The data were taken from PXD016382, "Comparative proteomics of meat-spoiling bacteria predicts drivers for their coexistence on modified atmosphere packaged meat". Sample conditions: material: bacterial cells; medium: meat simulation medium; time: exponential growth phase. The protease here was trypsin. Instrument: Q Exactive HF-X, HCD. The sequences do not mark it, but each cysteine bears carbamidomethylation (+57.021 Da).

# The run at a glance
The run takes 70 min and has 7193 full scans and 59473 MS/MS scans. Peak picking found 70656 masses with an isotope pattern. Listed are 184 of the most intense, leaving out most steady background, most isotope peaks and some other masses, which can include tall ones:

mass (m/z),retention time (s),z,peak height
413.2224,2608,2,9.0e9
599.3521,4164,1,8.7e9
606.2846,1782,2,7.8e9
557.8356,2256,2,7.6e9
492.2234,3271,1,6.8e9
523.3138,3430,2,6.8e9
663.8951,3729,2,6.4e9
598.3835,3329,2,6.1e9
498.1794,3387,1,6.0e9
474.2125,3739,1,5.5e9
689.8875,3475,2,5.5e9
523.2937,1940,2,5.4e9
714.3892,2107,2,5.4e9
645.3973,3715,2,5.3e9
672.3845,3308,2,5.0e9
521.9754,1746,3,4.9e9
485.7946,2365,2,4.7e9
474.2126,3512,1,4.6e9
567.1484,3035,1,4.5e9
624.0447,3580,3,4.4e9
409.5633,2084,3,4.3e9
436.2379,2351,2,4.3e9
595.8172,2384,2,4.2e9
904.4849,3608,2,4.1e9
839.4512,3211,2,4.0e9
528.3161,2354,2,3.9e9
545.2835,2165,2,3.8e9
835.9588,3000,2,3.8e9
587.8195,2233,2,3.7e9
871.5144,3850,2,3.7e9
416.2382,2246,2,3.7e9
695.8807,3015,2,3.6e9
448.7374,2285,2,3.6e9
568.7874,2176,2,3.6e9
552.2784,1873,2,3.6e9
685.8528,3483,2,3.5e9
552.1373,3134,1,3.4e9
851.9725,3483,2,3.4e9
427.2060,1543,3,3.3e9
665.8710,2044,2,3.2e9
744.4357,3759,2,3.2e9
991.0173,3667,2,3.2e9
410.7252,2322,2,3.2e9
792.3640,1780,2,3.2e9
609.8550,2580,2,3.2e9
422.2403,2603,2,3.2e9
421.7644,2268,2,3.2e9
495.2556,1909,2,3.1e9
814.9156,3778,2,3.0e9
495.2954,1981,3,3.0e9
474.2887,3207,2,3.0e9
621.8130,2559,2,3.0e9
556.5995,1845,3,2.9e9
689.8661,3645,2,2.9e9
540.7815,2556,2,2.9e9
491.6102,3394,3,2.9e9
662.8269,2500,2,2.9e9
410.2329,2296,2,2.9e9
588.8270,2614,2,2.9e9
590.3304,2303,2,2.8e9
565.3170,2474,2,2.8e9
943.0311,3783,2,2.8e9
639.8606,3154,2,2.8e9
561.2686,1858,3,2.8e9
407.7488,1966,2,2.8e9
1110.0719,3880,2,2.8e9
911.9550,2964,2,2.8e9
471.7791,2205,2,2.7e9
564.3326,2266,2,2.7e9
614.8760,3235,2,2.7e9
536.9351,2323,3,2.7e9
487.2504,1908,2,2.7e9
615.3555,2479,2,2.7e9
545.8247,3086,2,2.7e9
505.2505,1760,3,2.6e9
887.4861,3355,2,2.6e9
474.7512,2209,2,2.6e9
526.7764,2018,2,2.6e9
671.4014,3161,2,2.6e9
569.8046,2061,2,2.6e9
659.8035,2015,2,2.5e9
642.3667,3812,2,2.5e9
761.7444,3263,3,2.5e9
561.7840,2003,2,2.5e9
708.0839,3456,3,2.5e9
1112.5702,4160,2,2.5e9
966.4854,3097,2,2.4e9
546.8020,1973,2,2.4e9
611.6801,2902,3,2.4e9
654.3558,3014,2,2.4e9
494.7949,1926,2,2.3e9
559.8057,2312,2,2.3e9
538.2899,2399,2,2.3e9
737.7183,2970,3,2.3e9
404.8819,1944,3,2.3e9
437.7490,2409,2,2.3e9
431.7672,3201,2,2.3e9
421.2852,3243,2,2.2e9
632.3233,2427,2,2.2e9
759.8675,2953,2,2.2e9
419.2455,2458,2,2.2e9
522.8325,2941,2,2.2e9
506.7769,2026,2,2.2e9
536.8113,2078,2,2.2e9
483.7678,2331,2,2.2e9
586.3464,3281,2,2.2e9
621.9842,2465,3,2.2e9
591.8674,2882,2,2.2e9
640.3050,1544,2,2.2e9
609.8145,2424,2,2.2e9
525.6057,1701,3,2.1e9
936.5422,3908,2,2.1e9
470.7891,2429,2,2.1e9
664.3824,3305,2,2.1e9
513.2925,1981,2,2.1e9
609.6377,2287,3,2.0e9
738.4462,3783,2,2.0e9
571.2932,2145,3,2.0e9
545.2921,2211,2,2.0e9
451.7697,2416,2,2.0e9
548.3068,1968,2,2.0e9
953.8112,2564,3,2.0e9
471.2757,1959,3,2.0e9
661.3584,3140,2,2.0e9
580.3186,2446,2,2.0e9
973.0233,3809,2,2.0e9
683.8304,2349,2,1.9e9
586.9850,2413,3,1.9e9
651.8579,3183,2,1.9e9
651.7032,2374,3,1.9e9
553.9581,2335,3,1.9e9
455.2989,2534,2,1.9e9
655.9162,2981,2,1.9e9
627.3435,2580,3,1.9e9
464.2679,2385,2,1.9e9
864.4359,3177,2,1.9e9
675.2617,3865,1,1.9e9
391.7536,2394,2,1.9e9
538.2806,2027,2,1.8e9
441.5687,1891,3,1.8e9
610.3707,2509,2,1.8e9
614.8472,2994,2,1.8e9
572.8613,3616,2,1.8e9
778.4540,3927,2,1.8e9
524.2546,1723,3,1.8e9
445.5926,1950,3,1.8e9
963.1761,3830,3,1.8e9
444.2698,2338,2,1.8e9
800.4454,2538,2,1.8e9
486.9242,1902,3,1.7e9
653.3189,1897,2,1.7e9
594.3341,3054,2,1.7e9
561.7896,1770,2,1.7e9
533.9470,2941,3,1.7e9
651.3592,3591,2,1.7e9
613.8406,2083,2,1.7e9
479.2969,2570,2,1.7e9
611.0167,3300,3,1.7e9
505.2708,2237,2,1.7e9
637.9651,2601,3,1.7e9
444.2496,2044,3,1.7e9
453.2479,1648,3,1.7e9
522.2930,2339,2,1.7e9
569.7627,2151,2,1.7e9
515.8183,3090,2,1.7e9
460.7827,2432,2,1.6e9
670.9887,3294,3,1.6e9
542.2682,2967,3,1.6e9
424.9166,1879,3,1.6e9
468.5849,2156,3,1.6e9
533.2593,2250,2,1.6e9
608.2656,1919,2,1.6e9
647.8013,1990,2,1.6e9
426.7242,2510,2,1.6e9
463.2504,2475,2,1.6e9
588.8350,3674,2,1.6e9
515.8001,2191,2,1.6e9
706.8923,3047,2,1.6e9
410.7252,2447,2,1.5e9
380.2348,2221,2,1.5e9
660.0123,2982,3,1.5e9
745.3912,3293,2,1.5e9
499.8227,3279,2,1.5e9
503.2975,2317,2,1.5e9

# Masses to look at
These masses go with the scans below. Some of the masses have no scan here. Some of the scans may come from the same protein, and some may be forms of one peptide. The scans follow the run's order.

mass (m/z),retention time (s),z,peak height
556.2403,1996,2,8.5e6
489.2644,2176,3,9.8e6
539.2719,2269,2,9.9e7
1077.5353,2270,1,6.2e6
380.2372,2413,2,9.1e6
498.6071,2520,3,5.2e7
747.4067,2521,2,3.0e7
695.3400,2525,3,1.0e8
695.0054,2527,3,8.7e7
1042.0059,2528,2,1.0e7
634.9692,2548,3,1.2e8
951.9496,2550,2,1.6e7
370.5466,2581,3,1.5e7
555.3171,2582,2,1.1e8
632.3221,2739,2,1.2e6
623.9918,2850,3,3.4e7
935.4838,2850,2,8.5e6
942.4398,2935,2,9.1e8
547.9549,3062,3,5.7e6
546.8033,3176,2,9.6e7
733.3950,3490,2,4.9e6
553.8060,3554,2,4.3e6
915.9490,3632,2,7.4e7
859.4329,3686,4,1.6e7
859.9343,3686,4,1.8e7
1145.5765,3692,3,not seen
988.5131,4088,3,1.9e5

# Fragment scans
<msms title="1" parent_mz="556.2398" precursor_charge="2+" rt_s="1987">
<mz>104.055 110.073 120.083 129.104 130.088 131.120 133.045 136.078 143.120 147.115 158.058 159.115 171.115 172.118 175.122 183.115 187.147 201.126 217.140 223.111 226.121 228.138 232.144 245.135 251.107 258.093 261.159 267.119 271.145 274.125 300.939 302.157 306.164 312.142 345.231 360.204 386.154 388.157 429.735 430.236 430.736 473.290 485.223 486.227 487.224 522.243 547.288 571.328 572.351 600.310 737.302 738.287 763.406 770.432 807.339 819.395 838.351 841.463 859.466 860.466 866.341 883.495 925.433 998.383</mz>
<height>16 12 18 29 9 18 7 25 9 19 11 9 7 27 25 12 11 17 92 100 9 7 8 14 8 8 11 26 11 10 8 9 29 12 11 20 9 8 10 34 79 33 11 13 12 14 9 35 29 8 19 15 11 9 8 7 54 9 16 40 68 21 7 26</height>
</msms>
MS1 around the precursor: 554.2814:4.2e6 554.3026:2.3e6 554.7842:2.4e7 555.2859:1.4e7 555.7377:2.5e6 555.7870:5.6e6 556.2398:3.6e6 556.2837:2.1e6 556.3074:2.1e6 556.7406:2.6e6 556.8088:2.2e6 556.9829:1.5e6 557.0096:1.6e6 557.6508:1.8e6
Putative peptide: MIGASDDDMR isolated at M+1
Chance of being right: 60%
Lower-ranked matches: none in contention
From: DnaD domain protein (MX635_13730, A0AAW8RH08), if the peptide is right
Marked peaks: {"a(2)": 217.140, "y(8)": 866.341, "y(2)": 306.164, "y(1)": 175.122, "imm. M": 104.055, "y(6)": 738.287, "b(2)": 245.135, "b(3)": 302.157}

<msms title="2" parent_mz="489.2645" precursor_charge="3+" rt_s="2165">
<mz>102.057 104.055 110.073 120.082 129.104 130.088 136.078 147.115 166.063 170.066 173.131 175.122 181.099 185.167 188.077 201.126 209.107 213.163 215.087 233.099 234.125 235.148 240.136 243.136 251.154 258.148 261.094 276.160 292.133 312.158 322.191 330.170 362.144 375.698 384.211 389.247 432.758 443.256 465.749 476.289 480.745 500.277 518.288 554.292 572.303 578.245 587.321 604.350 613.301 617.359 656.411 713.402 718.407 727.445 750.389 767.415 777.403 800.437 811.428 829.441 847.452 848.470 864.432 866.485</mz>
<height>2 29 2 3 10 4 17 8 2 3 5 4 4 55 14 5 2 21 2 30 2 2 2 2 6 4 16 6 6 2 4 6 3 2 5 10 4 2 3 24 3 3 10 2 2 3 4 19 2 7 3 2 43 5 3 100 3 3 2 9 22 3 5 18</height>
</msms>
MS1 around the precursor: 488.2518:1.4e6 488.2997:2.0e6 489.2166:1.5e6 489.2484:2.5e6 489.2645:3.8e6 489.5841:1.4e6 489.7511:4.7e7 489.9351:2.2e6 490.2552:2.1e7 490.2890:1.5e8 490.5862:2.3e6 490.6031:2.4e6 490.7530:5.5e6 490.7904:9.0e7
Putative peptide: TIVSSDLFLDMPK
Chance of being right: 60%
Lower-ranked matches: none in contention
From: DnaD domain protein (MX635_13730, A0AAW8RH08), if the peptide is right
Marked peaks: {"imm. M": 104.055, "y(1)": 147.115, "y(1)-NH3": 130.088, "y(6)": 750.389, "imm. F": 120.082, "y(8)-H2O 2+": 480.745, "y(6) 2+": 375.698}

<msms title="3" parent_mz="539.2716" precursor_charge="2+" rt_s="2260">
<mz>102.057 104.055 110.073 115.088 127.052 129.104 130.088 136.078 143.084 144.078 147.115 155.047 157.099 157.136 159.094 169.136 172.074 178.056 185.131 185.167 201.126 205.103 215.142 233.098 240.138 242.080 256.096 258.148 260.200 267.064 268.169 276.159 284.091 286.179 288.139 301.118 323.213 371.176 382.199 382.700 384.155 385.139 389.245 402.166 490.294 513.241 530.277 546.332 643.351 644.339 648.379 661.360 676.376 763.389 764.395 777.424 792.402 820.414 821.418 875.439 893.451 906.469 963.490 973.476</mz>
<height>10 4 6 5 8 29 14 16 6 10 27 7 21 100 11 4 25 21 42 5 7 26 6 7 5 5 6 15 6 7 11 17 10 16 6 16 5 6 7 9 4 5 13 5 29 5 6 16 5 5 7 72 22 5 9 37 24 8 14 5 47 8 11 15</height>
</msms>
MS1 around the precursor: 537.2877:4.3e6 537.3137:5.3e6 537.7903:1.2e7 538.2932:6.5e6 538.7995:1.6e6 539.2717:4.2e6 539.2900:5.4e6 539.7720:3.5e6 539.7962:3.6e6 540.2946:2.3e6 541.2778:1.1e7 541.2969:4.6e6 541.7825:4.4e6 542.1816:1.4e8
Putative peptide: NGETWTIEK
Chance of being right: 99%
Lower-ranked matches: none in contention
From: Uncharacterized protein (CKN69_10410, A0A2R8A0H0)
Marked peaks: {"y(6)": 777.424, "y(1)-H2O": 129.104, "y(4)": 490.294, "y(1)": 147.115, "b(2)": 172.074, "y(5)": 676.376, "y(2)": 276.159, "b(3)": 301.118, "y(2)-H2O": 258.148, "y(1)-NH3": 130.088, "y(3)": 389.245, "y(8)": 963.490, "imm. W": 159.094, "a(2)": 144.078, "b(3)-NH3": 284.091, "imm. E": 102.057, "y(7)": 906.469, "b(2)-NH3": 155.047, "b(4)": 402.166, "b(4)-NH3": 385.139, "b(4)-H2O": 384.155}

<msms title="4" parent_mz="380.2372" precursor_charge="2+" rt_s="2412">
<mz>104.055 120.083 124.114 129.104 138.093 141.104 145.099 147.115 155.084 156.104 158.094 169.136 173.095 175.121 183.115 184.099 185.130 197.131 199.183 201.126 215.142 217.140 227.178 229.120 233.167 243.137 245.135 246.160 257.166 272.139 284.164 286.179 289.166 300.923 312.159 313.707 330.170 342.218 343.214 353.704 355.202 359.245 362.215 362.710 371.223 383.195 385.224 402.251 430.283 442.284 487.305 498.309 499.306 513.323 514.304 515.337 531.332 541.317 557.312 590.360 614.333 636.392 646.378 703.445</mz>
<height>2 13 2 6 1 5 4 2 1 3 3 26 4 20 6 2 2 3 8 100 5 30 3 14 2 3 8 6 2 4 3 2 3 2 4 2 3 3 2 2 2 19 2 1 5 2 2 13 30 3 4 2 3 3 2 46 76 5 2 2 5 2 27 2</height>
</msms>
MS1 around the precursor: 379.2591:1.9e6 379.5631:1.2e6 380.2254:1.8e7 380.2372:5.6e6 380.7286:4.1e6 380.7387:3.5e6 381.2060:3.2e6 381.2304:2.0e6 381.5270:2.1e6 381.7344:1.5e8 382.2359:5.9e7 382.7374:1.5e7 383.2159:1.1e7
Putative peptide: KGATRAR
Chance of being right: 45%
Lower-ranked matches: IFGPVAR - 25%
Another sequence also explains some of the peaks.
From: 3'-phosphate/5'-hydroxy nucleic acid ligase (CNY62_12025, A0A1D2LHF0, Brochothrix thermosphacta), if the peptide is right
Marked peaks (first sequence): {"y(1)": 175.121, "y(2)": 246.160, "y(6)-NH3": 614.333, "parent-H2O 2+": 371.223, "y(1)-NH3": 158.094, "y(5)-NH3": 557.312, "b(5)": 514.304, "b(3)": 257.166}

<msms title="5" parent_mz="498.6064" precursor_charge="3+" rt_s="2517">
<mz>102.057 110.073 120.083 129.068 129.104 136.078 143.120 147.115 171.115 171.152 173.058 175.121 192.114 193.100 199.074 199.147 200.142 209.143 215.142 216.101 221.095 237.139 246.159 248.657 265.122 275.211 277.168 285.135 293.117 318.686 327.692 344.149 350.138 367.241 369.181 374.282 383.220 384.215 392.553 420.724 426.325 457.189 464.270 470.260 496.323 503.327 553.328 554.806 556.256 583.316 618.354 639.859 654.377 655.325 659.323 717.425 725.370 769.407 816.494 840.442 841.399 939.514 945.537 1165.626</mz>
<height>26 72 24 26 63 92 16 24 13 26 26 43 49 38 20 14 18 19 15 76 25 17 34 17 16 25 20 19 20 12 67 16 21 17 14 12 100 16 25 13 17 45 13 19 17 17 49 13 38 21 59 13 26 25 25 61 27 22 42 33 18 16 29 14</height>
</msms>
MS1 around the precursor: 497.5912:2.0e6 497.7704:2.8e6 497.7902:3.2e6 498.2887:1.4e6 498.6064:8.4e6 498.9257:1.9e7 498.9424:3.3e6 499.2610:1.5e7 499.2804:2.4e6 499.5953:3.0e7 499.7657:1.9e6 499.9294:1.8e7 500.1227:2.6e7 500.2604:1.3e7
Putative peptide: TNLGYEVVDEVKK
Chance of being right: 99%
Lower-ranked matches: none in contention
From: Sporulation initiation inhibitor protein Soj (CKN69_02380, A0A2R8A417)
Marked peaks: {"imm. Y": 136.078, "b(2)": 216.101, "y(1)-H2O": 129.104, "y(6)": 717.425, "y(5)": 618.354, "y(7)": 816.494, "y(8)": 945.537, "imm. E": 102.057, "y(2)": 275.211, "y(1)": 147.115, "internal-GYE": 350.138, "y(10) 2+": 583.316, "b(2)-NH3": 199.074, "y(4)": 503.327, "internal-VDE": 344.149, "y(10)": 1165.626, "b(4)-NH3": 369.181, "y(9) 2+": 554.806, "y(11) 2+": 639.859, "y(8)-H2O 2+": 464.270, "y(3)": 374.282}

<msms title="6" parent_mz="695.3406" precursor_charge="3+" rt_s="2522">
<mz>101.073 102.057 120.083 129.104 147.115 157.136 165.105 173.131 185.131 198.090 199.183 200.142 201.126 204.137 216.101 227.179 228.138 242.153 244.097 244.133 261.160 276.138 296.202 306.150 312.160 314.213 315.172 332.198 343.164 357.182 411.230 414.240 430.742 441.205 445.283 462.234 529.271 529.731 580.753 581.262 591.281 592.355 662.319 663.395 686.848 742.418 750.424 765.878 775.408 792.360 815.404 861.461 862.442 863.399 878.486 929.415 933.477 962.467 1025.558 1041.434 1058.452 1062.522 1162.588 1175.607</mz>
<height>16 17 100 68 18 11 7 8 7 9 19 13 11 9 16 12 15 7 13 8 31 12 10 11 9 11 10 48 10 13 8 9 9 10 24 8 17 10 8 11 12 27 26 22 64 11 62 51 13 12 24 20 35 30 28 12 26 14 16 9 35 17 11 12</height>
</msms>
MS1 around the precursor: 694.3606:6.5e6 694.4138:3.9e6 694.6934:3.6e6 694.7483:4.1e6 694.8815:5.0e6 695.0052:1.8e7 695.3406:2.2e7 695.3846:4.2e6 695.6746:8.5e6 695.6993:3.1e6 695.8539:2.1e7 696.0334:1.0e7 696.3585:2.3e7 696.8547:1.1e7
Putative peptide: AKDVDGNDNEFQSAFIANK isolated at M+1
Chance of being right: 99%
Lower-ranked matches: none in contention
From: Uncharacterized protein (CKN69_10410, A0A2R8A0H0)
Marked peaks: {"imm. F": 120.083, "y(1)-H2O": 129.104, "y(7)": 750.424, "y(3)": 332.198, "b(10)": 1058.452, "y(2)": 261.160, "y(8)": 878.486, "y(5)": 592.355, "y(4)": 445.283, "y(6)": 663.395, "y(8)-NH3": 861.461, "y(1)": 147.115, "imm. E": 102.057, "b(5)": 529.271, "internal-QS": 216.101, "y(9)": 1025.558, "imm. Q": 101.073, "internal-NE": 244.097, "b(2)": 200.142, "internal-FQ": 276.138, "b(9)": 929.415, "internal-SAF": 306.150, "internal-IA-CO": 157.136, "b(3)": 315.172, "b(10) 2+": 529.731, "b(4)": 414.240, "internal-QS-H2O": 198.090, "b(10)-NH3": 1041.434, "y(8)-H2O 2+": 430.742, "y(2)-NH3": 244.133, "internal-IA": 185.131}

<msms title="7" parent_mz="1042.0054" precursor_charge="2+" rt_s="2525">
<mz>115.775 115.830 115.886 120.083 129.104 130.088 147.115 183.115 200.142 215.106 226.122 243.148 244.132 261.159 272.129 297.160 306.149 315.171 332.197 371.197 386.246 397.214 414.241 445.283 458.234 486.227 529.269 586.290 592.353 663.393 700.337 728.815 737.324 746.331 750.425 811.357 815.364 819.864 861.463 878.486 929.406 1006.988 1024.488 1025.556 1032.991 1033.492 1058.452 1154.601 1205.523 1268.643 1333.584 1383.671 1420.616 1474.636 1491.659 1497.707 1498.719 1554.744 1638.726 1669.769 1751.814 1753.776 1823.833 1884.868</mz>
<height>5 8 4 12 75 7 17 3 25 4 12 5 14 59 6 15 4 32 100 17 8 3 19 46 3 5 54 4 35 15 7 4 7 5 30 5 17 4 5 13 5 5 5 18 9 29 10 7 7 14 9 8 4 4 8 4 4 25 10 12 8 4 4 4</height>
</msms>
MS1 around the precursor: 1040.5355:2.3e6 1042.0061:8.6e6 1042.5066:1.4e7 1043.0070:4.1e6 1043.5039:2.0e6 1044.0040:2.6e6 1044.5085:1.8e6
Putative peptide: AKDVDGNDNEFQSAFIANK
Chance of being right: 99%
Lower-ranked matches: none in contention
From: Uncharacterized protein (CKN69_10410, A0A2R8A0H0)
Marked peaks: {"y(3)": 332.197, "y(1)-H2O": 129.104, "y(2)": 261.159, "b(5)": 529.269, "y(4)": 445.283, "y(5)": 592.353, "b(3)": 315.171, "y(7)": 750.425, "parent-NH3 2+": 1033.492, "b(2)": 200.142, "y(14)": 1554.744, "b(4)": 414.241, "y(9)": 1025.556, "y(1)": 147.115, "b(8)": 815.364, "b(3)-H2O": 297.160, "y(6)": 663.393, "y(2)-NH3": 244.132, "y(11)": 1268.643, "y(8)": 878.486, "y(15)": 1669.769, "imm. F": 120.083, "b(15)": 1638.726, "b(10)": 1058.452, "parent-H2O 2+": 1032.991, "b(12)": 1333.584, "b(16)": 1751.814, "b(14)": 1491.659, "y(12)": 1383.671, "a(4)": 386.246, "y(1)-NH3": 130.088, "y(10)": 1154.601, "b(11)": 1205.523, "b(7)": 700.337, "b(14)-H2O 2+": 737.324, "internal-VDG": 272.129, "y(2)-H2O": 243.148, "b(14) 2+": 746.331, "b(9)": 929.406, "y(8)-NH3": 861.463, "b(15)-NH3 2+": 811.357, "b(15) 2+": 819.864, "b(13)": 1420.616, "b(6)": 586.290, "y(13) M+1": 1498.719, "b(14)-NH3": 1474.636, "y(13)": 1497.707, "internal-SAF": 306.149, "internal-DV": 215.106, "b(4)-NH3": 397.214, "b(2)-NH3": 183.115, "internal-KDVD": 458.234}

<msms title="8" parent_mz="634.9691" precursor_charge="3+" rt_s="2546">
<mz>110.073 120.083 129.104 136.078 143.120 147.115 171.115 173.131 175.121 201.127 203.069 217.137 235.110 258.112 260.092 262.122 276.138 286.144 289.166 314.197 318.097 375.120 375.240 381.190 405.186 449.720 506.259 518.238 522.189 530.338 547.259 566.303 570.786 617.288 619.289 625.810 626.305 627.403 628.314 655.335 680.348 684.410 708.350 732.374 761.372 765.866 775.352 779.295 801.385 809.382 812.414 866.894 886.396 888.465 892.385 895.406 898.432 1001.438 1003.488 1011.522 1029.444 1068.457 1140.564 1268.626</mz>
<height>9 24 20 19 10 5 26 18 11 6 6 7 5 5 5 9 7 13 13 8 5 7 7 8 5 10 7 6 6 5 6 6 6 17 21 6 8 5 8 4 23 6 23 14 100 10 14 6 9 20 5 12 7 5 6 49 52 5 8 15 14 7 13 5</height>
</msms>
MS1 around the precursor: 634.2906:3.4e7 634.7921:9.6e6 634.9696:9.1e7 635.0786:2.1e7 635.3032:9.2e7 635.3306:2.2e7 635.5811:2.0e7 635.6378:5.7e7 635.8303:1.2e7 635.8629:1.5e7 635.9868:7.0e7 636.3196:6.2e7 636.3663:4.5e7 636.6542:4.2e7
Putative peptide: IGDSDFQEIHPCESLR
Chance of being right: 99%
Lower-ranked matches: none in contention
From: Uncharacterized protein (CKN69_10410, A0A2R8A0H0)
Marked peaks: {"y(6)": 761.372, "y(7)": 898.432, "y(15) 2+": 895.406, "b(2)": 171.115, "imm. F": 120.083, "y(11) 2+": 708.350, "y(13) 2+": 809.382, "internal-SL-CO": 173.131, "y(8)": 1011.522, "b(3)": 286.144, "y(9)": 1140.564, "y(14) 2+": 866.894, "y(1)": 175.121, "y(12) 2+": 765.866, "a(2)": 143.120, "y(7) 2+": 449.720, "imm. H": 110.073, "y(10)-NH3 2+": 626.305, "y(6) 2+": 381.190, "internal-GDSD": 375.120, "y(3)": 375.240, "y(8) 2+": 506.259, "y(15)-H2O 2+": 886.396, "internal-FQ": 276.138, "y(9) 2+": 570.786, "internal-DS": 203.069, "internal-SL": 201.127, "y(10)-H2O 2+": 625.810, "b(8)": 892.385, "internal-FQE": 405.186, "y(10)": 1268.626, "internal-GDS": 260.092, "internal-QE": 258.112, "internal-DSD": 318.097}

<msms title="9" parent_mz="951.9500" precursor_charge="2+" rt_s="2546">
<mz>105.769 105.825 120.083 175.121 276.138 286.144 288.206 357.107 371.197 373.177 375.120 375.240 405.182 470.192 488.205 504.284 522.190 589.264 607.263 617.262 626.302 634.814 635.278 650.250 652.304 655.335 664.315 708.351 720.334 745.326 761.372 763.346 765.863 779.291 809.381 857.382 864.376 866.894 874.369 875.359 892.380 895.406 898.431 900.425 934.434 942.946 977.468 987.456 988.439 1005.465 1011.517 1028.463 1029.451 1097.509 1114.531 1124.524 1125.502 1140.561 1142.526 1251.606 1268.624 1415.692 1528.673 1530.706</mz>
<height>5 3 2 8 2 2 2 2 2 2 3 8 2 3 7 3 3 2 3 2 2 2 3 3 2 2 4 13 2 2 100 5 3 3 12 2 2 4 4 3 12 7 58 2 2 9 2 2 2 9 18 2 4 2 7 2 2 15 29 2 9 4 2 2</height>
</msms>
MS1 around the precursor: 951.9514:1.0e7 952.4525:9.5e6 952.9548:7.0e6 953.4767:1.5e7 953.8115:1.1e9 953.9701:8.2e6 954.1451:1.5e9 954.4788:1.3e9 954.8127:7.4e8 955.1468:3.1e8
Same neutral mass as scan 8, at another charge and at about the same time. The peaks in common include that scan's y(8), y(9), y(10), y(11) 2+, y(12) 2+, y(13) 2+, y(14) 2+ and y(15) 2+.
Putative peptide: IGDSDFQEIHPCESLR
Chance of being right: 99%
Lower-ranked matches: none in contention
From: Uncharacterized protein (CKN69_10410, A0A2R8A0H0)
Marked peaks: {"y(6)": 761.372, "y(7)": 898.431, "b(10)": 1142.526, "y(8)": 1011.517, "y(9)": 1140.561, "y(11) 2+": 708.351, "y(13) 2+": 809.381, "b(8)": 892.380, "b(9)": 1005.465, "y(10)": 1268.624, "parent-H2O 2+": 942.946, "y(1)": 175.121, "y(3)": 375.240, "a(10)": 1114.531, "y(15) 2+": 895.406, "b(5)": 488.205, "y(14) 2+": 866.894, "b(8)-H2O": 874.369, "y(11)": 1415.692, "y(5)": 664.315, "y(12) 2+": 765.863, "b(5)-H2O": 470.192, "b(6)": 635.278, "b(8)-NH3": 875.359, "y(4)": 504.284, "internal-GDSD": 375.120, "internal-FQ": 276.138, "a(9)": 977.468, "y(10) 2+": 634.814, "imm. F": 120.083, "internal-FQE": 405.182, "b(9)-H2O": 987.456, "b(6)-H2O": 617.262, "b(7)-H2O": 745.326, "y(2)": 288.206, "b(10)-NH3": 1125.502, "b(3)": 286.144, "internal-QEI": 371.197, "b(10)-H2O": 1124.524, "b(9)-NH3": 988.439, "y(10)-NH3 2+": 626.302, "b(4)": 373.177}

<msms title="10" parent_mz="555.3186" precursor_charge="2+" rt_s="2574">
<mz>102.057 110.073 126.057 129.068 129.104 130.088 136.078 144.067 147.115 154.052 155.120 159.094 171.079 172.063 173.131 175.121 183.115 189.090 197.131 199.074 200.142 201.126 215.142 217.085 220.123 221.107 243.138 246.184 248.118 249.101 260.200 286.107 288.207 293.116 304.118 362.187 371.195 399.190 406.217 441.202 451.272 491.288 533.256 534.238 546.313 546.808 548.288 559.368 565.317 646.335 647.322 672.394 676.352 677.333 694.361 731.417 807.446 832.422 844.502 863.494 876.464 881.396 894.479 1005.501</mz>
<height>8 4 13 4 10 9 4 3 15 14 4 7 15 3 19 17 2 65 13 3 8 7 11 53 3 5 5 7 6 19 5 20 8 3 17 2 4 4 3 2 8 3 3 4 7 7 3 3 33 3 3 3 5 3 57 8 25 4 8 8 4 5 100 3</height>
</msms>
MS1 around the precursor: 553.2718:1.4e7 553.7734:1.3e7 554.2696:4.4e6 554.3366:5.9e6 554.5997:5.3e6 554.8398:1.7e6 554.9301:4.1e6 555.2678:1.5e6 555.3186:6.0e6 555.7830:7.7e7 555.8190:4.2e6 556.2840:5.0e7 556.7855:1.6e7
Putative peptide: QHIGDLWIK
Chance of being right: 99%
Lower-ranked matches: none in contention
From: Uncharacterized protein (CKN69_10410, A0A2R8A0H0)
Marked peaks: {"b(2)-NH3": 249.101, "y(1)": 147.115, "y(1)-H2O": 129.104, "y(1)-NH3": 130.088, "y(6)": 731.417, "y(7)": 844.502, "parent-H2O 2+": 546.313, "parent-NH3 2+": 546.808, "imm. W": 159.094, "b(2)-H2O": 248.118, "y(2)": 260.200, "imm. H": 110.073, "b(5)-NH3": 534.238, "b(7)-H2O": 832.422, "b(6)-NH3": 647.322, "b(5)-H2O": 533.256, "y(4)": 559.368, "b(6)-H2O": 646.335, "y(8) 2+": 491.288, "b(3)-NH3": 362.187}
Apparently also in the isolation window: SESLENYIR [z=2] - y(1) 175.121, b(2) 217.085, y(2) 288.207, b(3) 304.118, y(3) 451.272, y(4) 565.317, y(5) 694.361, y(6) 807.446, y(7) 894.479

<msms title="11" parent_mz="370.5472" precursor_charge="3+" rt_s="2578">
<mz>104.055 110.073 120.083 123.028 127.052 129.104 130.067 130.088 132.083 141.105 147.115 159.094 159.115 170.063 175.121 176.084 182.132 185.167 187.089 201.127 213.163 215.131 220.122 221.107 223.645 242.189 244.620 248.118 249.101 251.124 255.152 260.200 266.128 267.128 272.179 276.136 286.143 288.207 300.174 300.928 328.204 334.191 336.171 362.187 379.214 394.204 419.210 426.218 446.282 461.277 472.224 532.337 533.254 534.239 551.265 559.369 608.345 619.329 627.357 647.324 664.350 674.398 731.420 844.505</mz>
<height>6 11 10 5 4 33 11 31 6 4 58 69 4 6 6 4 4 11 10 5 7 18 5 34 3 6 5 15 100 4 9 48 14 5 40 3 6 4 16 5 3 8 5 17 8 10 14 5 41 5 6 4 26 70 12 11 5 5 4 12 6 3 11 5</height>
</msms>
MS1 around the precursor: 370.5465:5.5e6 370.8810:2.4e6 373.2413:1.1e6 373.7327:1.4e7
Same neutral mass as scan 10, in a different charge state and at about the same time. Recurring here: that scan's y(1), y(2), y(4), y(6) and y(7).
Putative peptide: QHIGDLWIK
Chance of being right: 99%
Lower-ranked matches: none in contention
From: Uncharacterized protein (CKN69_10410, A0A2R8A0H0)
Marked peaks: {"b(2)-NH3": 249.101, "b(5)-NH3": 534.239, "imm. W": 159.094, "y(1)": 147.115, "y(2)": 260.200, "y(3)": 446.282, "internal-LW-CO": 272.179, "y(1)-H2O": 129.104, "y(1)-NH3": 130.088, "b(5)-H2O": 533.254, "y(3)-NH3 2+": 215.131, "b(3)-NH3": 362.187, "internal-LW": 300.174, "b(2)-H2O": 248.118, "b(2)": 266.128, "b(4)-NH3": 419.210, "b(5)": 551.265, "b(6)-NH3": 647.324, "y(6)": 731.420, "imm. H": 110.073, "y(4)": 559.369, "b(3)": 379.214, "internal-IGD": 286.143, "y(2)-H2O": 242.189, "internal-GDLW": 472.224, "b(6)": 664.350, "b(5)-H2O 2+": 267.128, "y(7)": 844.505, "y(5)": 674.398, "y(3) 2+": 223.645, "b(5) 2+": 276.136}

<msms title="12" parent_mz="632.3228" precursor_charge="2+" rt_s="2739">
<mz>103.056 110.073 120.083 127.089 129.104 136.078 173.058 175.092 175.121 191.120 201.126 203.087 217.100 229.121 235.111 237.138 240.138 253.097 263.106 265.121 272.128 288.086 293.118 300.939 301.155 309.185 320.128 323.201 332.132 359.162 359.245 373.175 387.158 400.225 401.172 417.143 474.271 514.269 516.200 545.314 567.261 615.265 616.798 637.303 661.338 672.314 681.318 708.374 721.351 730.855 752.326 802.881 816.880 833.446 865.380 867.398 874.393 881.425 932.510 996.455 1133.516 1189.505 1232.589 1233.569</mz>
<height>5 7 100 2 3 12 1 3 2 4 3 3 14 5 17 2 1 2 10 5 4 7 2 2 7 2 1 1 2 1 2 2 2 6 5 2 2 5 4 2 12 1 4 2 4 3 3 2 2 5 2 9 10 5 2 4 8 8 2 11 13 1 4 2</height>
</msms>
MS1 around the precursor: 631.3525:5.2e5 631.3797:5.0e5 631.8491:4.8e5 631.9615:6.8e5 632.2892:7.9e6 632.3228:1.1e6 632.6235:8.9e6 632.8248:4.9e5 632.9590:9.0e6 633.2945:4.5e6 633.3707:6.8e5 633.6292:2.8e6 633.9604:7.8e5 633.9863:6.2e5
Putative peptide: AMEVSLMNNVR
Chance of being right: 90%
Lower-ranked matches: none in contention
From: DnaD domain protein (MX635_13730, A0AAW8RH08)
Marked peaks: {"y(7)": 833.446, "a(2)": 175.092, "b(2)": 203.087, "b(3)": 332.132, "y(1)": 175.121, "y(8)": 932.510}
Apparently also in the isolation window: YEYFRADEDYADIAR [z=3] - b(2) 293.118, y(3) 359.245, y(4) 474.271, y(5) 545.314, y(6) 708.374

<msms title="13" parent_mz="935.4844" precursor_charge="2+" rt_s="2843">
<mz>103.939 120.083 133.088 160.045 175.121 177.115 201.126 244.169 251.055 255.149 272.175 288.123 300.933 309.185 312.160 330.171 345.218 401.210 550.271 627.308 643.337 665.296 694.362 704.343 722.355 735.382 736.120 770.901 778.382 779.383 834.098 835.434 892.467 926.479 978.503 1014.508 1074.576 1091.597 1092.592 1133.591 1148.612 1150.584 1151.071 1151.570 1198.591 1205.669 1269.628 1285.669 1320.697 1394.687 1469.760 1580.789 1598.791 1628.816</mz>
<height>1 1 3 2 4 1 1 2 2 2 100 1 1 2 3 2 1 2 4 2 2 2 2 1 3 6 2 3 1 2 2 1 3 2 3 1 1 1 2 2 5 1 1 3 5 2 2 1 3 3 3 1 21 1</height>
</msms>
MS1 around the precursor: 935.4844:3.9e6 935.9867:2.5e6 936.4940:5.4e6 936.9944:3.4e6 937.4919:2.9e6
Putative peptide: LSEAPSHGLSIIDYDPR
Chance of being right: 99%
Lower-ranked matches: none in contention
From: Sporulation initiation inhibitor protein Soj (CKN69_02380, A0A2R8A417)
Marked peaks: {"y(2)": 272.175, "b(15)": 1598.791, "y(13) 2+": 735.382, "y(10)": 1148.612, "y(4)": 550.271, "y(1)": 175.121, "y(13)": 1469.760, "b(13)": 1320.697, "b(7)": 722.355, "y(14) 2+": 770.901, "b(9)": 892.467, "b(3)-H2O": 312.160, "y(8)": 978.503, "y(2)-NH3": 255.149, "b(4)": 401.210, "b(8)": 779.383, "b(11)": 1092.592, "a(7)": 694.362, "b(12)": 1205.669, "b(3)": 330.171, "parent-H2O 2+": 926.479, "y(5)": 665.296, "y(11) 2+": 643.337, "internal-SEA": 288.123, "y(11)": 1285.669, "y(6)": 778.382, "b(2)": 201.126, "y(9)": 1091.597, "b(15)-H2O": 1580.789, "b(7)-H2O": 704.343, "b(11)-H2O": 1074.576}

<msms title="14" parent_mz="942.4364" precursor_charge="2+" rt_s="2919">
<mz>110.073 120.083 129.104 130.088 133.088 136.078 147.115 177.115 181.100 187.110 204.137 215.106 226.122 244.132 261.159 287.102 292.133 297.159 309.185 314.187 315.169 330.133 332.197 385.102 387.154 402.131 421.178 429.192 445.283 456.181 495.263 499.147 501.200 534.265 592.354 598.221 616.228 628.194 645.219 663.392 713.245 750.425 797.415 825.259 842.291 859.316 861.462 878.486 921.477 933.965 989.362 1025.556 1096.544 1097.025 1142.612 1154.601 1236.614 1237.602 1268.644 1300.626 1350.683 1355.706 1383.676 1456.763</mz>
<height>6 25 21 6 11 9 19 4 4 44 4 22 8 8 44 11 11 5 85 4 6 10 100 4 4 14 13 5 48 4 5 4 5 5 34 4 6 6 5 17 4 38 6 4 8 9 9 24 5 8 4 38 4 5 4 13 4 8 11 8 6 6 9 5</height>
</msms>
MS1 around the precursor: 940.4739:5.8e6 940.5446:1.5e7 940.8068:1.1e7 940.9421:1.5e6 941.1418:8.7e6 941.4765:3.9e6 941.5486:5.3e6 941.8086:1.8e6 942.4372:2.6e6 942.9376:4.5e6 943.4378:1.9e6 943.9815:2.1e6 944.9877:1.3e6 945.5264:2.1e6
Against scan 7, the neutral mass is about 199.14 Da lighter. Recurring here: scan 7's y(5), y(6), y(7), y(8), y(9), y(10), y(11) and y(12). Shifted by that mass: that scan's b(4) to 215.106 (b(2) here), b(5) to 330.133 (b(3) here), b(6) to 387.154 (b(4) here), b(7) to 501.200 (b(5) here), b(8) to 616.228 (b(6) here).
Putative peptide: DVDGNDNEFQSAFIANK
Chance of being right: 99%
Lower-ranked matches: none in contention
From: Uncharacterized protein (CKN69_10410, A0A2R8A0H0)
Marked peaks: {"y(3)": 332.197, "y(4)": 445.283, "a(2)": 187.110, "y(2)": 261.159, "y(7)": 750.425, "y(9)": 1025.556, "y(5)": 592.354, "imm. F": 120.083, "y(8)": 878.486, "b(2)": 215.106, "y(1)-H2O": 129.104, "y(1)": 147.115, "y(6)": 663.392, "internal-DGND": 402.131, "y(10)": 1154.601, "y(11)": 1268.644, "internal-DGN": 287.102, "b(3)": 330.133, "y(8)-NH3": 861.462, "y(12)": 1383.676, "b(8)": 859.316, "b(8)-NH3": 842.291, "y(2)-NH3": 244.132, "y(3)-NH3": 315.169, "y(1)-NH3": 130.088, "b(6)": 616.228, "b(5)": 501.200, "b(9)-NH3": 989.362, "b(4)": 387.154, "b(6)-H2O": 598.221, "b(7)-NH3": 713.245, "y(3)-H2O": 314.187}

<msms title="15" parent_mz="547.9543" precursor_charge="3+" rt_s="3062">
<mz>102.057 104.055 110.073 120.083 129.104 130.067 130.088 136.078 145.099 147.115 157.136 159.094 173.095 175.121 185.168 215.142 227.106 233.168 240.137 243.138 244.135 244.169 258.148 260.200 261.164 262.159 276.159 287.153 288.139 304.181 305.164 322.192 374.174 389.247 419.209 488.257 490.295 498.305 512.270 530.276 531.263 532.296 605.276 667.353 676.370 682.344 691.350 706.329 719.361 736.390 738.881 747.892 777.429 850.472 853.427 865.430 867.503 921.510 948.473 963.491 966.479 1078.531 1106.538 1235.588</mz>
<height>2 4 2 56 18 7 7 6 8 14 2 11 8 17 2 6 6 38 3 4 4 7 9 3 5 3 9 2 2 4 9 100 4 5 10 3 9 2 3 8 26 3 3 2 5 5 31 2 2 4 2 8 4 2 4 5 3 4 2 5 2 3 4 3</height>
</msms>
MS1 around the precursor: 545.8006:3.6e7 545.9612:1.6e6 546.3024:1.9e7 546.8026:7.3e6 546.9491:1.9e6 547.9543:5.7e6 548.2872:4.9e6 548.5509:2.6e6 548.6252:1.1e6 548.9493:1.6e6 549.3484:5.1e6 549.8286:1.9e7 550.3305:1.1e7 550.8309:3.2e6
Compared with scan 3, this peptide measures about 564.31 Da heavier. Shared peaks include scan 3's y(1), y(2), y(3), y(4), y(5), y(6) and y(8). Shifted by that mass: that scan's b(2) to 736.390 (b(6) here), b(3) to 865.430 (b(7) here), b(4) to 966.479 (b(8) here).
Putative peptide: FIFRN[Deamidated]GETWTIEK
Chance of being right: 98%
Lower-ranked matches: none in contention
From: Uncharacterized protein (CKN69_10410, A0A2R8A0H0)
Marked peaks: {"imm. F": 120.083, "a(2)": 233.168, "y(11) 2+": 691.350, "y(1)-H2O": 129.104, "y(1)": 147.115, "imm. W": 159.094, "internal-FRN[Deamidated]": 419.209, "y(2)": 276.159, "y(4)": 490.295, "y(2)-H2O": 258.148, "y(12) 2+": 747.892, "y(1)-NH3": 130.088, "y(2)-NH3 2+": 130.067, "internal-TI": 215.142, "y(8)": 963.491, "b(7)": 865.430, "y(5)": 676.370, "b(2)": 261.164, "y(11)-H2O 2+": 682.344, "y(3)": 389.247, "internal-IE": 243.138, "b(6)": 736.390, "internal-FR": 304.181, "y(6)": 777.429, "b(10)-H2O": 1235.588, "internal-IFRN[Deamidated]": 532.296, "y(9)": 1078.531, "b(6)-NH3": 719.361, "y(12)-H2O 2+": 738.881, "b(8)": 966.479, "internal-TW": 288.139, "imm. E": 102.057, "b(8)-H2O": 948.473}

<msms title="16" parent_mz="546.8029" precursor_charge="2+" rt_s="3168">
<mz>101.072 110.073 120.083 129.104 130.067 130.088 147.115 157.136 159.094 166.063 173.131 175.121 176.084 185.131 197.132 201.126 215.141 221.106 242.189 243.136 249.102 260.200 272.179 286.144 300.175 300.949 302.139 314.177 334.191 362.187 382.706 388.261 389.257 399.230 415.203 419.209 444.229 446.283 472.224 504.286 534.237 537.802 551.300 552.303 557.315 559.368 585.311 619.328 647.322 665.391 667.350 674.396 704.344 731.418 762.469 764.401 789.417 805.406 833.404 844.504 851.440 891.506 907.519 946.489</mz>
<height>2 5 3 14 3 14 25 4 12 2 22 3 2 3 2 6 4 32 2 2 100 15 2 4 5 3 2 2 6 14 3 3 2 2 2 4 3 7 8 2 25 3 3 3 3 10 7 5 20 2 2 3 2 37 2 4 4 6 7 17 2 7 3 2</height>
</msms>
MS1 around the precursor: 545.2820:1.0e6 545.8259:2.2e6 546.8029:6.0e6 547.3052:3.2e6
Compared with scan 11, this peptide measures about 17.03 Da lighter. Shared peaks include scan 11's y(1), y(2), y(3), y(4), y(5), y(6) and y(7). Shifted by that mass: scan 11's b(2) to 249.102, b(3) to 362.187, b(5) to 534.237, b(6) to 647.322.
Putative peptide: [Gln->pyro-Glu]-QHIGDLWIK
Chance of being right: 99%
Lower-ranked matches: none in contention
From: Uncharacterized protein (CKN69_10410, A0A2R8A0H0)
Marked peaks: {"b(2)": 249.102, "y(6)": 731.418, "a(2)": 221.106, "y(1)": 147.115, "b(5)": 534.237, "b(6)": 647.322, "y(7)": 844.504, "y(2)": 260.200, "y(1)-NH3": 130.088, "y(1)-H2O": 129.104, "b(3)": 362.187, "imm. W": 159.094, "y(4)": 559.368, "internal-GDLW": 472.224, "b(7)": 833.404, "y(3)": 446.283, "a(3)": 334.191, "a(7)": 805.406, "imm. H": 110.073, "a(6)": 619.328, "internal-LW": 300.175, "internal-IGD": 286.144, "b(4)": 419.209, "y(5)": 674.396, "parent-H2O 2+": 537.802, "b(8)": 946.489, "internal-LW-CO": 272.179, "internal-IGDL": 399.230, "y(2)-H2O": 242.189, "internal-DLW": 415.203, "imm. Q": 101.072}

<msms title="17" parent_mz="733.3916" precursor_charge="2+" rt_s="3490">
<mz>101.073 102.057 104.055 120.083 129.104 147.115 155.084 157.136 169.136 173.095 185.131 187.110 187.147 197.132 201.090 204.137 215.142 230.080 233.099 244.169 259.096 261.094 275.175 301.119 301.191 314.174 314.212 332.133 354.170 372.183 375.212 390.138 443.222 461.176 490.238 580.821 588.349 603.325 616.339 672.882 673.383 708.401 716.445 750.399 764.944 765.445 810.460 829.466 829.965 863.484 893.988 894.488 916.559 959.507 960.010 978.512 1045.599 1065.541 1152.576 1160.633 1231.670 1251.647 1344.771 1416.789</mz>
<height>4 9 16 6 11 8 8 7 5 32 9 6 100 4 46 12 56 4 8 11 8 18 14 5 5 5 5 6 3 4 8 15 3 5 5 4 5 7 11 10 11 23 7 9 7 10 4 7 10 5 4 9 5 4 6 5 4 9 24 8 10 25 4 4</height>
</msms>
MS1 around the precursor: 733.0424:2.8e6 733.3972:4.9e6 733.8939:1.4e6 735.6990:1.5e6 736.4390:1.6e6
Putative peptide: TIVSSDLFLDMPK
Chance of being right: 99%
Lower-ranked matches: none in contention
From: DnaD domain protein (MX635_13730, A0AAW8RH08)
Marked peaks: {"a(2)": 187.147, "b(2)": 215.142, "y(11)": 1251.647, "y(10)": 1152.576, "imm. M": 104.055, "y(2)": 244.169, "y(1)-H2O": 129.104, "y(9)": 1065.541, "y(6)": 750.399, "y(1)": 147.115, "y(3)": 375.212, "y(5)": 603.325, "imm. F": 120.083, "internal-VS": 187.110, "b(3)": 314.212, "y(4)": 490.238, "y(7)": 863.484, "y(8)": 978.512, "b(2)-H2O": 197.132}

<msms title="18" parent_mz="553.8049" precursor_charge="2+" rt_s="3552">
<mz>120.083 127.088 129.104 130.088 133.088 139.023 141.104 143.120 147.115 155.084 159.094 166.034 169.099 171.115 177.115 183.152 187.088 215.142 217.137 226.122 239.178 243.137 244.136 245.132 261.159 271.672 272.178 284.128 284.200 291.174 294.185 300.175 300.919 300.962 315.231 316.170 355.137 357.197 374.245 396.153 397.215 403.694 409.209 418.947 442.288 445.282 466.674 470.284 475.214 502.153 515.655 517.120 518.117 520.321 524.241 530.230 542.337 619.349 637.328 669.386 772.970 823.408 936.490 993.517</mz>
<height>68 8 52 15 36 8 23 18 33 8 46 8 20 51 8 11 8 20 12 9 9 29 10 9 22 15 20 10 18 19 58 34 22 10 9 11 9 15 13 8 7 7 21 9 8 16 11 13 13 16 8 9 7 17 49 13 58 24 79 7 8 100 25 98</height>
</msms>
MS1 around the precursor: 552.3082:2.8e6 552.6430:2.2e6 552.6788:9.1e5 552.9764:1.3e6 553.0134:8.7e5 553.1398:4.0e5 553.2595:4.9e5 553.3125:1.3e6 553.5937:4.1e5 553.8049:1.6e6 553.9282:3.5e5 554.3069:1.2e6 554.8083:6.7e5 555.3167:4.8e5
Putative peptide: IGLWIDDFK
Chance of being right: 99%
Lower-ranked matches: none in contention
From: DnaD domain protein (MX635_13730, A0AAW8RH08)
Marked peaks: {"y(6)": 823.408, "y(8)": 993.517, "y(5)": 637.328, "imm. F": 120.083, "y(2)": 294.185, "y(1)-H2O": 129.104, "b(2)": 171.115, "y(4)": 524.241, "imm. W": 159.094, "internal-LW": 300.175, "y(1)": 147.115, "y(7)": 936.490, "y(3)": 409.209, "internal-LW-CO": 272.178, "b(3)": 284.200, "a(2)": 143.120, "internal-GLW": 357.197, "y(1)-NH3": 130.088, "internal-WIDD": 530.230, "b(4)": 470.284, "a(4)": 442.288, "y(6)-NH3 2+": 403.694}

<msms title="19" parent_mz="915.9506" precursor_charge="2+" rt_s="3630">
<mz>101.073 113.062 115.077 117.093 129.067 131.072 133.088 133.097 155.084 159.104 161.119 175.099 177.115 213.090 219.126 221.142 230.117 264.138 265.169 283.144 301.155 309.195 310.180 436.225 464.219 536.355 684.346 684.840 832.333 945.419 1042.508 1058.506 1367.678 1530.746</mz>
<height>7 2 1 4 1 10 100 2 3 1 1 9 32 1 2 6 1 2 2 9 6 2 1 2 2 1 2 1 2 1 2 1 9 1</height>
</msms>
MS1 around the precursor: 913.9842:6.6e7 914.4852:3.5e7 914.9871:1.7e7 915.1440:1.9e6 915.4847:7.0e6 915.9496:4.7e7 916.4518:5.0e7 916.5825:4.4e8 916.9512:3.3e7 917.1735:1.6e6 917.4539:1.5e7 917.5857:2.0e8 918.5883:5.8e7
Putative peptide: ATQYPDIEMMDILYK
Chance of being right: 90%
Lower-ranked matches: none in contention
From: Uncharacterized protein (CKN69_10410, A0A2R8A0H0)
Marked peaks: {"b(3)-H2O": 283.144, "y(11)": 1367.678, "imm. Q": 101.073, "b(3)": 301.155, "b(2)-H2O": 155.084, "b(4)": 464.219, "y(8)": 1042.508, "a(4)": 436.225, "y(11) 2+": 684.346, "y(2)": 310.180, "y(12)": 1530.746, "y(4)": 536.355}

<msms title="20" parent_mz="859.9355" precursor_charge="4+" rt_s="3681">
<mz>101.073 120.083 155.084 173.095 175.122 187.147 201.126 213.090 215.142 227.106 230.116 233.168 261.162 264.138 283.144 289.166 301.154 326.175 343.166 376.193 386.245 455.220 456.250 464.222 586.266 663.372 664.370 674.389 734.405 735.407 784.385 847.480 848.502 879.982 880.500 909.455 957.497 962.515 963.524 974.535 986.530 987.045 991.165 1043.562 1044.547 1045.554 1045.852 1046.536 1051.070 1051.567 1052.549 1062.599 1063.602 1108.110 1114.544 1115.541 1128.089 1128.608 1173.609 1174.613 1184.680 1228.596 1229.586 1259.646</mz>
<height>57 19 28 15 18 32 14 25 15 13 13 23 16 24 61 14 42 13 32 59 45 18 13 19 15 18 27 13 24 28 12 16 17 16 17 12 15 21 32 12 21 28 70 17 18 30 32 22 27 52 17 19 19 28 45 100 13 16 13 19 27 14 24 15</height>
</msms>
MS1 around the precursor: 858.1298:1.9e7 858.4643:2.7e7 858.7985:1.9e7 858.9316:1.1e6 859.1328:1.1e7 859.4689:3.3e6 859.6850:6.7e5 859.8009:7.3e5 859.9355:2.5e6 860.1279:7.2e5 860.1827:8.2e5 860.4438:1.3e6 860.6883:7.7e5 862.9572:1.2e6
Putative peptide: ATQYPDIEMMDILYKDADHPLSNVIVATDR isolated at M+2
Chance of being right: 90%
Lower-ranked matches: none in contention
From: Uncharacterized protein (CKN69_10410, A0A2R8A0H0)
Marked peaks: {"y(26) 3+": 991.165, "b(3)-H2O": 283.144, "imm. Q": 101.073, "b(3)": 301.154, "b(2)-H2O": 155.084, "y(11)": 1184.680, "b(4)": 464.222, "y(1)": 175.122, "internal-PDIE": 455.220, "y(17) 2+": 957.497, "b(2)": 173.095, "internal-PDI": 326.175, "y(6)": 674.389, "y(20) 2+": 1128.089, "y(9)": 974.535}

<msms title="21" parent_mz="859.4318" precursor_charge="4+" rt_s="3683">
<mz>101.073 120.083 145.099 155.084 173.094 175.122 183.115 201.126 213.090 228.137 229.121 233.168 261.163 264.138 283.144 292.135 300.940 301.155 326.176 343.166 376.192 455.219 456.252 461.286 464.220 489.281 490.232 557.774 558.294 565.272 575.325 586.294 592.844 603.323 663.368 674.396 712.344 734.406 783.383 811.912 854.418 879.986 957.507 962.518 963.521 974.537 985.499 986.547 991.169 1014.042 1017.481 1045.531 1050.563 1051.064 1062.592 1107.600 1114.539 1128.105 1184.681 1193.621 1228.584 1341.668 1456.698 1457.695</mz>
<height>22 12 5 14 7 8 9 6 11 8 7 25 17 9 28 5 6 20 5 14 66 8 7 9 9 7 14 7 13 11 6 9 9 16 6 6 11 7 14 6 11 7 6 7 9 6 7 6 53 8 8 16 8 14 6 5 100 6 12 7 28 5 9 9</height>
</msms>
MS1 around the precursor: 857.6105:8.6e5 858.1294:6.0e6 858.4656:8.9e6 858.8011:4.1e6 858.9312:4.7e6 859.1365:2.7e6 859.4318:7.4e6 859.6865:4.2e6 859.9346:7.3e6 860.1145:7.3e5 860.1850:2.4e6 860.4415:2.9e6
Putative peptide: ATQYPDIEMMDILYKDADHPLSNVIVATDR
Chance of being right: 90%
Lower-ranked matches: none in contention
From: Uncharacterized protein (CKN69_10410, A0A2R8A0H0)
Marked peaks: {"y(26) 3+": 991.169, "b(3)-H2O": 283.144, "imm. Q": 101.073, "b(3)": 301.155, "y(27) 3+": 1045.531, "b(2)-H2O": 155.084, "y(11)": 1184.681, "y(11) 2+": 592.844, "b(4)": 464.220, "internal-PDIE": 455.219, "y(1)": 175.122, "y(18) 2+": 1014.042, "b(2)": 173.094, "y(21) 2+": 1193.621, "y(20) 2+": 1128.105, "y(9)": 974.537, "y(6)": 674.396, "y(17) 2+": 957.507, "y(15) 2+": 811.912, "internal-PDI": 326.176, "a(2)": 145.099}
Apparently also in the isolation window: IFDLNPYAAFGMTEK [z=2] - b(2) 261.163, b(3) 376.192, b(4) 489.281, y(5) 565.272, b(5) 603.323, y(6) 712.344, y(7) 783.383, y(8) 854.418, y(9) 1017.481, y(10) 1114.539, y(11) 1228.584, y(12) 1341.668, y(13) 1456.698

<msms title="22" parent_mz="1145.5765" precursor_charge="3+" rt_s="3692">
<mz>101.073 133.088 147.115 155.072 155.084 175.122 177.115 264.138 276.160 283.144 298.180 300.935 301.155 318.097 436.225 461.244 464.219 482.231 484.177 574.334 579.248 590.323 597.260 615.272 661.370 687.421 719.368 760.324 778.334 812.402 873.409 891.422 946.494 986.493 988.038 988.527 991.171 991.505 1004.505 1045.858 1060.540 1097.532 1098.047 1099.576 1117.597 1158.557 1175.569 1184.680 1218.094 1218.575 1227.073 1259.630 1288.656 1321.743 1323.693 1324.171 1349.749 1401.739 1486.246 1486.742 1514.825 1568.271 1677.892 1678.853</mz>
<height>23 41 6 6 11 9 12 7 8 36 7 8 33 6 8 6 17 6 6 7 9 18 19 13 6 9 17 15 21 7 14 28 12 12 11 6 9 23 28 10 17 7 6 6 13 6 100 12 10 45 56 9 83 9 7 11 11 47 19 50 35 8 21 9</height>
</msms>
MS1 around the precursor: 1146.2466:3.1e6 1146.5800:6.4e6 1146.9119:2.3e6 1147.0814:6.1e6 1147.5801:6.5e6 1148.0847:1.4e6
Same neutral mass as scan 21, at another charge and at about the same time. Recurring here: scan 21's b(3), b(4), y(1) and y(11).
Putative peptide: ATQYPDIEMMDILYKDADHPLSNVIVATDR
Chance of being right: 60%
Lower-ranked matches: none in contention
From: Uncharacterized protein (CKN69_10410, A0A2R8A0H0), if the peptide is right
Marked peaks: {"y(26) 2+ M+1": 1486.742, "b(3)-H2O": 283.144, "b(3)": 301.155, "imm. Q": 101.073, "y(26) 2+": 1486.246, "b(4)": 464.219, "y(11)": 1184.680, "b(2)-H2O": 155.084, "y(1)": 175.122, "y(12)": 1321.743, "a(4)": 436.225, "y(12) 2+": 661.370}

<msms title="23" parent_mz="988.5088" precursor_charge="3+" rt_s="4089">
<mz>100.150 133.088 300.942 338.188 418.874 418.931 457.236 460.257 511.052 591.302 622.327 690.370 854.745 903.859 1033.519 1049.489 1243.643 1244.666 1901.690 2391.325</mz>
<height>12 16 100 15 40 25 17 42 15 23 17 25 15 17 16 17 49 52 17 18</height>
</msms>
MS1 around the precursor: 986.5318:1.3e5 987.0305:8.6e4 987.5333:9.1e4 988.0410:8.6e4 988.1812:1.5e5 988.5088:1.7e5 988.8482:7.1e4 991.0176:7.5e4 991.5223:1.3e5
Putative peptide: ADVEKDIYDILVN[Deamidated]ETPIEDVVMPTSR isolated at M+1
Chance of being right: 35%
Lower-ranked matches: ADVEKDIYDILVNETPIEDVVMPTSR isolated at M+2 - 25%
A deamidated peptide is hard to tell from a heavier isotope of the unmodified one.
From: Sporulation initiation inhibitor protein Soj (CKN69_02380, A0A2R8A417), if the peptide is right
Marked peaks (first sequence): {"y(11)": 1243.643, "y(4)": 460.257, "y(6)": 690.370, "y(5)": 591.302, "b(9)": 1049.489, "internal-LVN[Deamidated]E": 457.236, "y(11) 2+": 622.327, "y(9)": 1033.519}

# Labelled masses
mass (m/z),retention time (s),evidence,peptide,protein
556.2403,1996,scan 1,MIGASDDDMR isolated at M+1 (uncertain),"DnaD domain protein (A0AAW8RH08), if the peptide is right"
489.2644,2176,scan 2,TIVSSDLFLDMPK (uncertain),"DnaD domain protein (A0AAW8RH08), if the peptide is right"
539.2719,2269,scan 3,NGETWTIEK,Uncharacterized protein (A0A2R8A0H0)
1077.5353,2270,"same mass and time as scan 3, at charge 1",NGETWTIEK,Uncharacterized protein (A0A2R8A0H0)
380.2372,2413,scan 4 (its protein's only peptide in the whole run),KGATRAR (only a guess),"3'-phosphate/5'-hydroxy nucleic acid ligase (A0A1D2LHF0), if the peptide is right (rests on one peptide)"
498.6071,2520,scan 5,TNLGYEVVDEVKK,Sporulation initiation inhibitor protein Soj (A0A2R8A417)
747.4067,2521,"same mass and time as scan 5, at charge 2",TNLGYEVVDEVKK,Sporulation initiation inhibitor protein Soj (A0A2R8A417)
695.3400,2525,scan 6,AKDVDGNDNEFQSAFIANK isolated at M+1,Uncharacterized protein (A0A2R8A0H0)
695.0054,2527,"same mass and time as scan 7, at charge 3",AKDVDGNDNEFQSAFIANK,Uncharacterized protein (A0A2R8A0H0)
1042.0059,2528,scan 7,AKDVDGNDNEFQSAFIANK,Uncharacterized protein (A0A2R8A0H0)
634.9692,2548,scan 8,IGDSDFQEIHPCESLR,Uncharacterized protein (A0A2R8A0H0)
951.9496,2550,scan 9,IGDSDFQEIHPCESLR,Uncharacterized protein (A0A2R8A0H0)
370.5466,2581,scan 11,QHIGDLWIK,Uncharacterized protein (A0A2R8A0H0)
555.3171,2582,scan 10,QHIGDLWIK,Uncharacterized protein (A0A2R8A0H0)
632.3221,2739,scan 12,AMEVSLMNNVR,DnaD domain protein (A0AAW8RH08)
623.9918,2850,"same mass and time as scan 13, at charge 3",LSEAPSHGLSIIDYDPR,Sporulation initiation inhibitor protein Soj (A0A2R8A417)
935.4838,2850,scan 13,LSEAPSHGLSIIDYDPR,Sporulation initiation inhibitor protein Soj (A0A2R8A417)
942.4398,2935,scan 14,DVDGNDNEFQSAFIANK,Uncharacterized protein (A0A2R8A0H0)
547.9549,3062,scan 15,FIFRN[Deamidated]GETWTIEK,Uncharacterized protein (A0A2R8A0H0)
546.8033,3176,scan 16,[Gln->pyro-Glu]-QHIGDLWIK,Uncharacterized protein (A0A2R8A0H0)
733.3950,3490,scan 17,TIVSSDLFLDMPK,DnaD domain protein (A0AAW8RH08)
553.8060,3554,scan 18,IGLWIDDFK,DnaD domain protein (A0AAW8RH08)
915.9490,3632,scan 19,ATQYPDIEMMDILYK,Uncharacterized protein (A0A2R8A0H0)
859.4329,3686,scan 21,ATQYPDIEMMDILYKDADHPLSNVIVATDR,Uncharacterized protein (A0A2R8A0H0)
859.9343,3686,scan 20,ATQYPDIEMMDILYKDADHPLSNVIVATDR isolated at M+2,Uncharacterized protein (A0A2R8A0H0)
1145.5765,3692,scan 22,ATQYPDIEMMDILYKDADHPLSNVIVATDR (uncertain),"Uncharacterized protein (A0A2R8A0H0), if the peptide is right"
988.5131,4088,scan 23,ADVEKDIYDILVN[Deamidated]ETPIEDVVMPTSR isolated at M+1 (only a guess),"Sporulation initiation inhibitor protein Soj (A0A2R8A417), if the peptide is right"

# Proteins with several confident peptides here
- Scans 3, 6, 7, 8, 9, 10, 11, 14, 15, 16, 19, 20 and 21: 8 peptides of Uncharacterized protein (CKN69_10410, A0A2R8A0H0). These scans cover residues 10-31, 40-55, 83-112 and 119-137 of its 157 residues. Scan 22 may belong here too.
- Scans 5 and 13: 2 peptides of Sporulation initiation inhibitor protein Soj (CKN69_02380, A0A2R8A417). These scans cover residues 190-202 and 219-235 of its 254 residues. Scan 23 may belong here too.
- Scans 12, 17 and 18: 3 peptides of DnaD domain protein (MX635_13730, A0AAW8RH08). These scans cover residues 10-22, 180-188 and 204-214 of its 298 residues. Scans 1 and 2 may belong here too.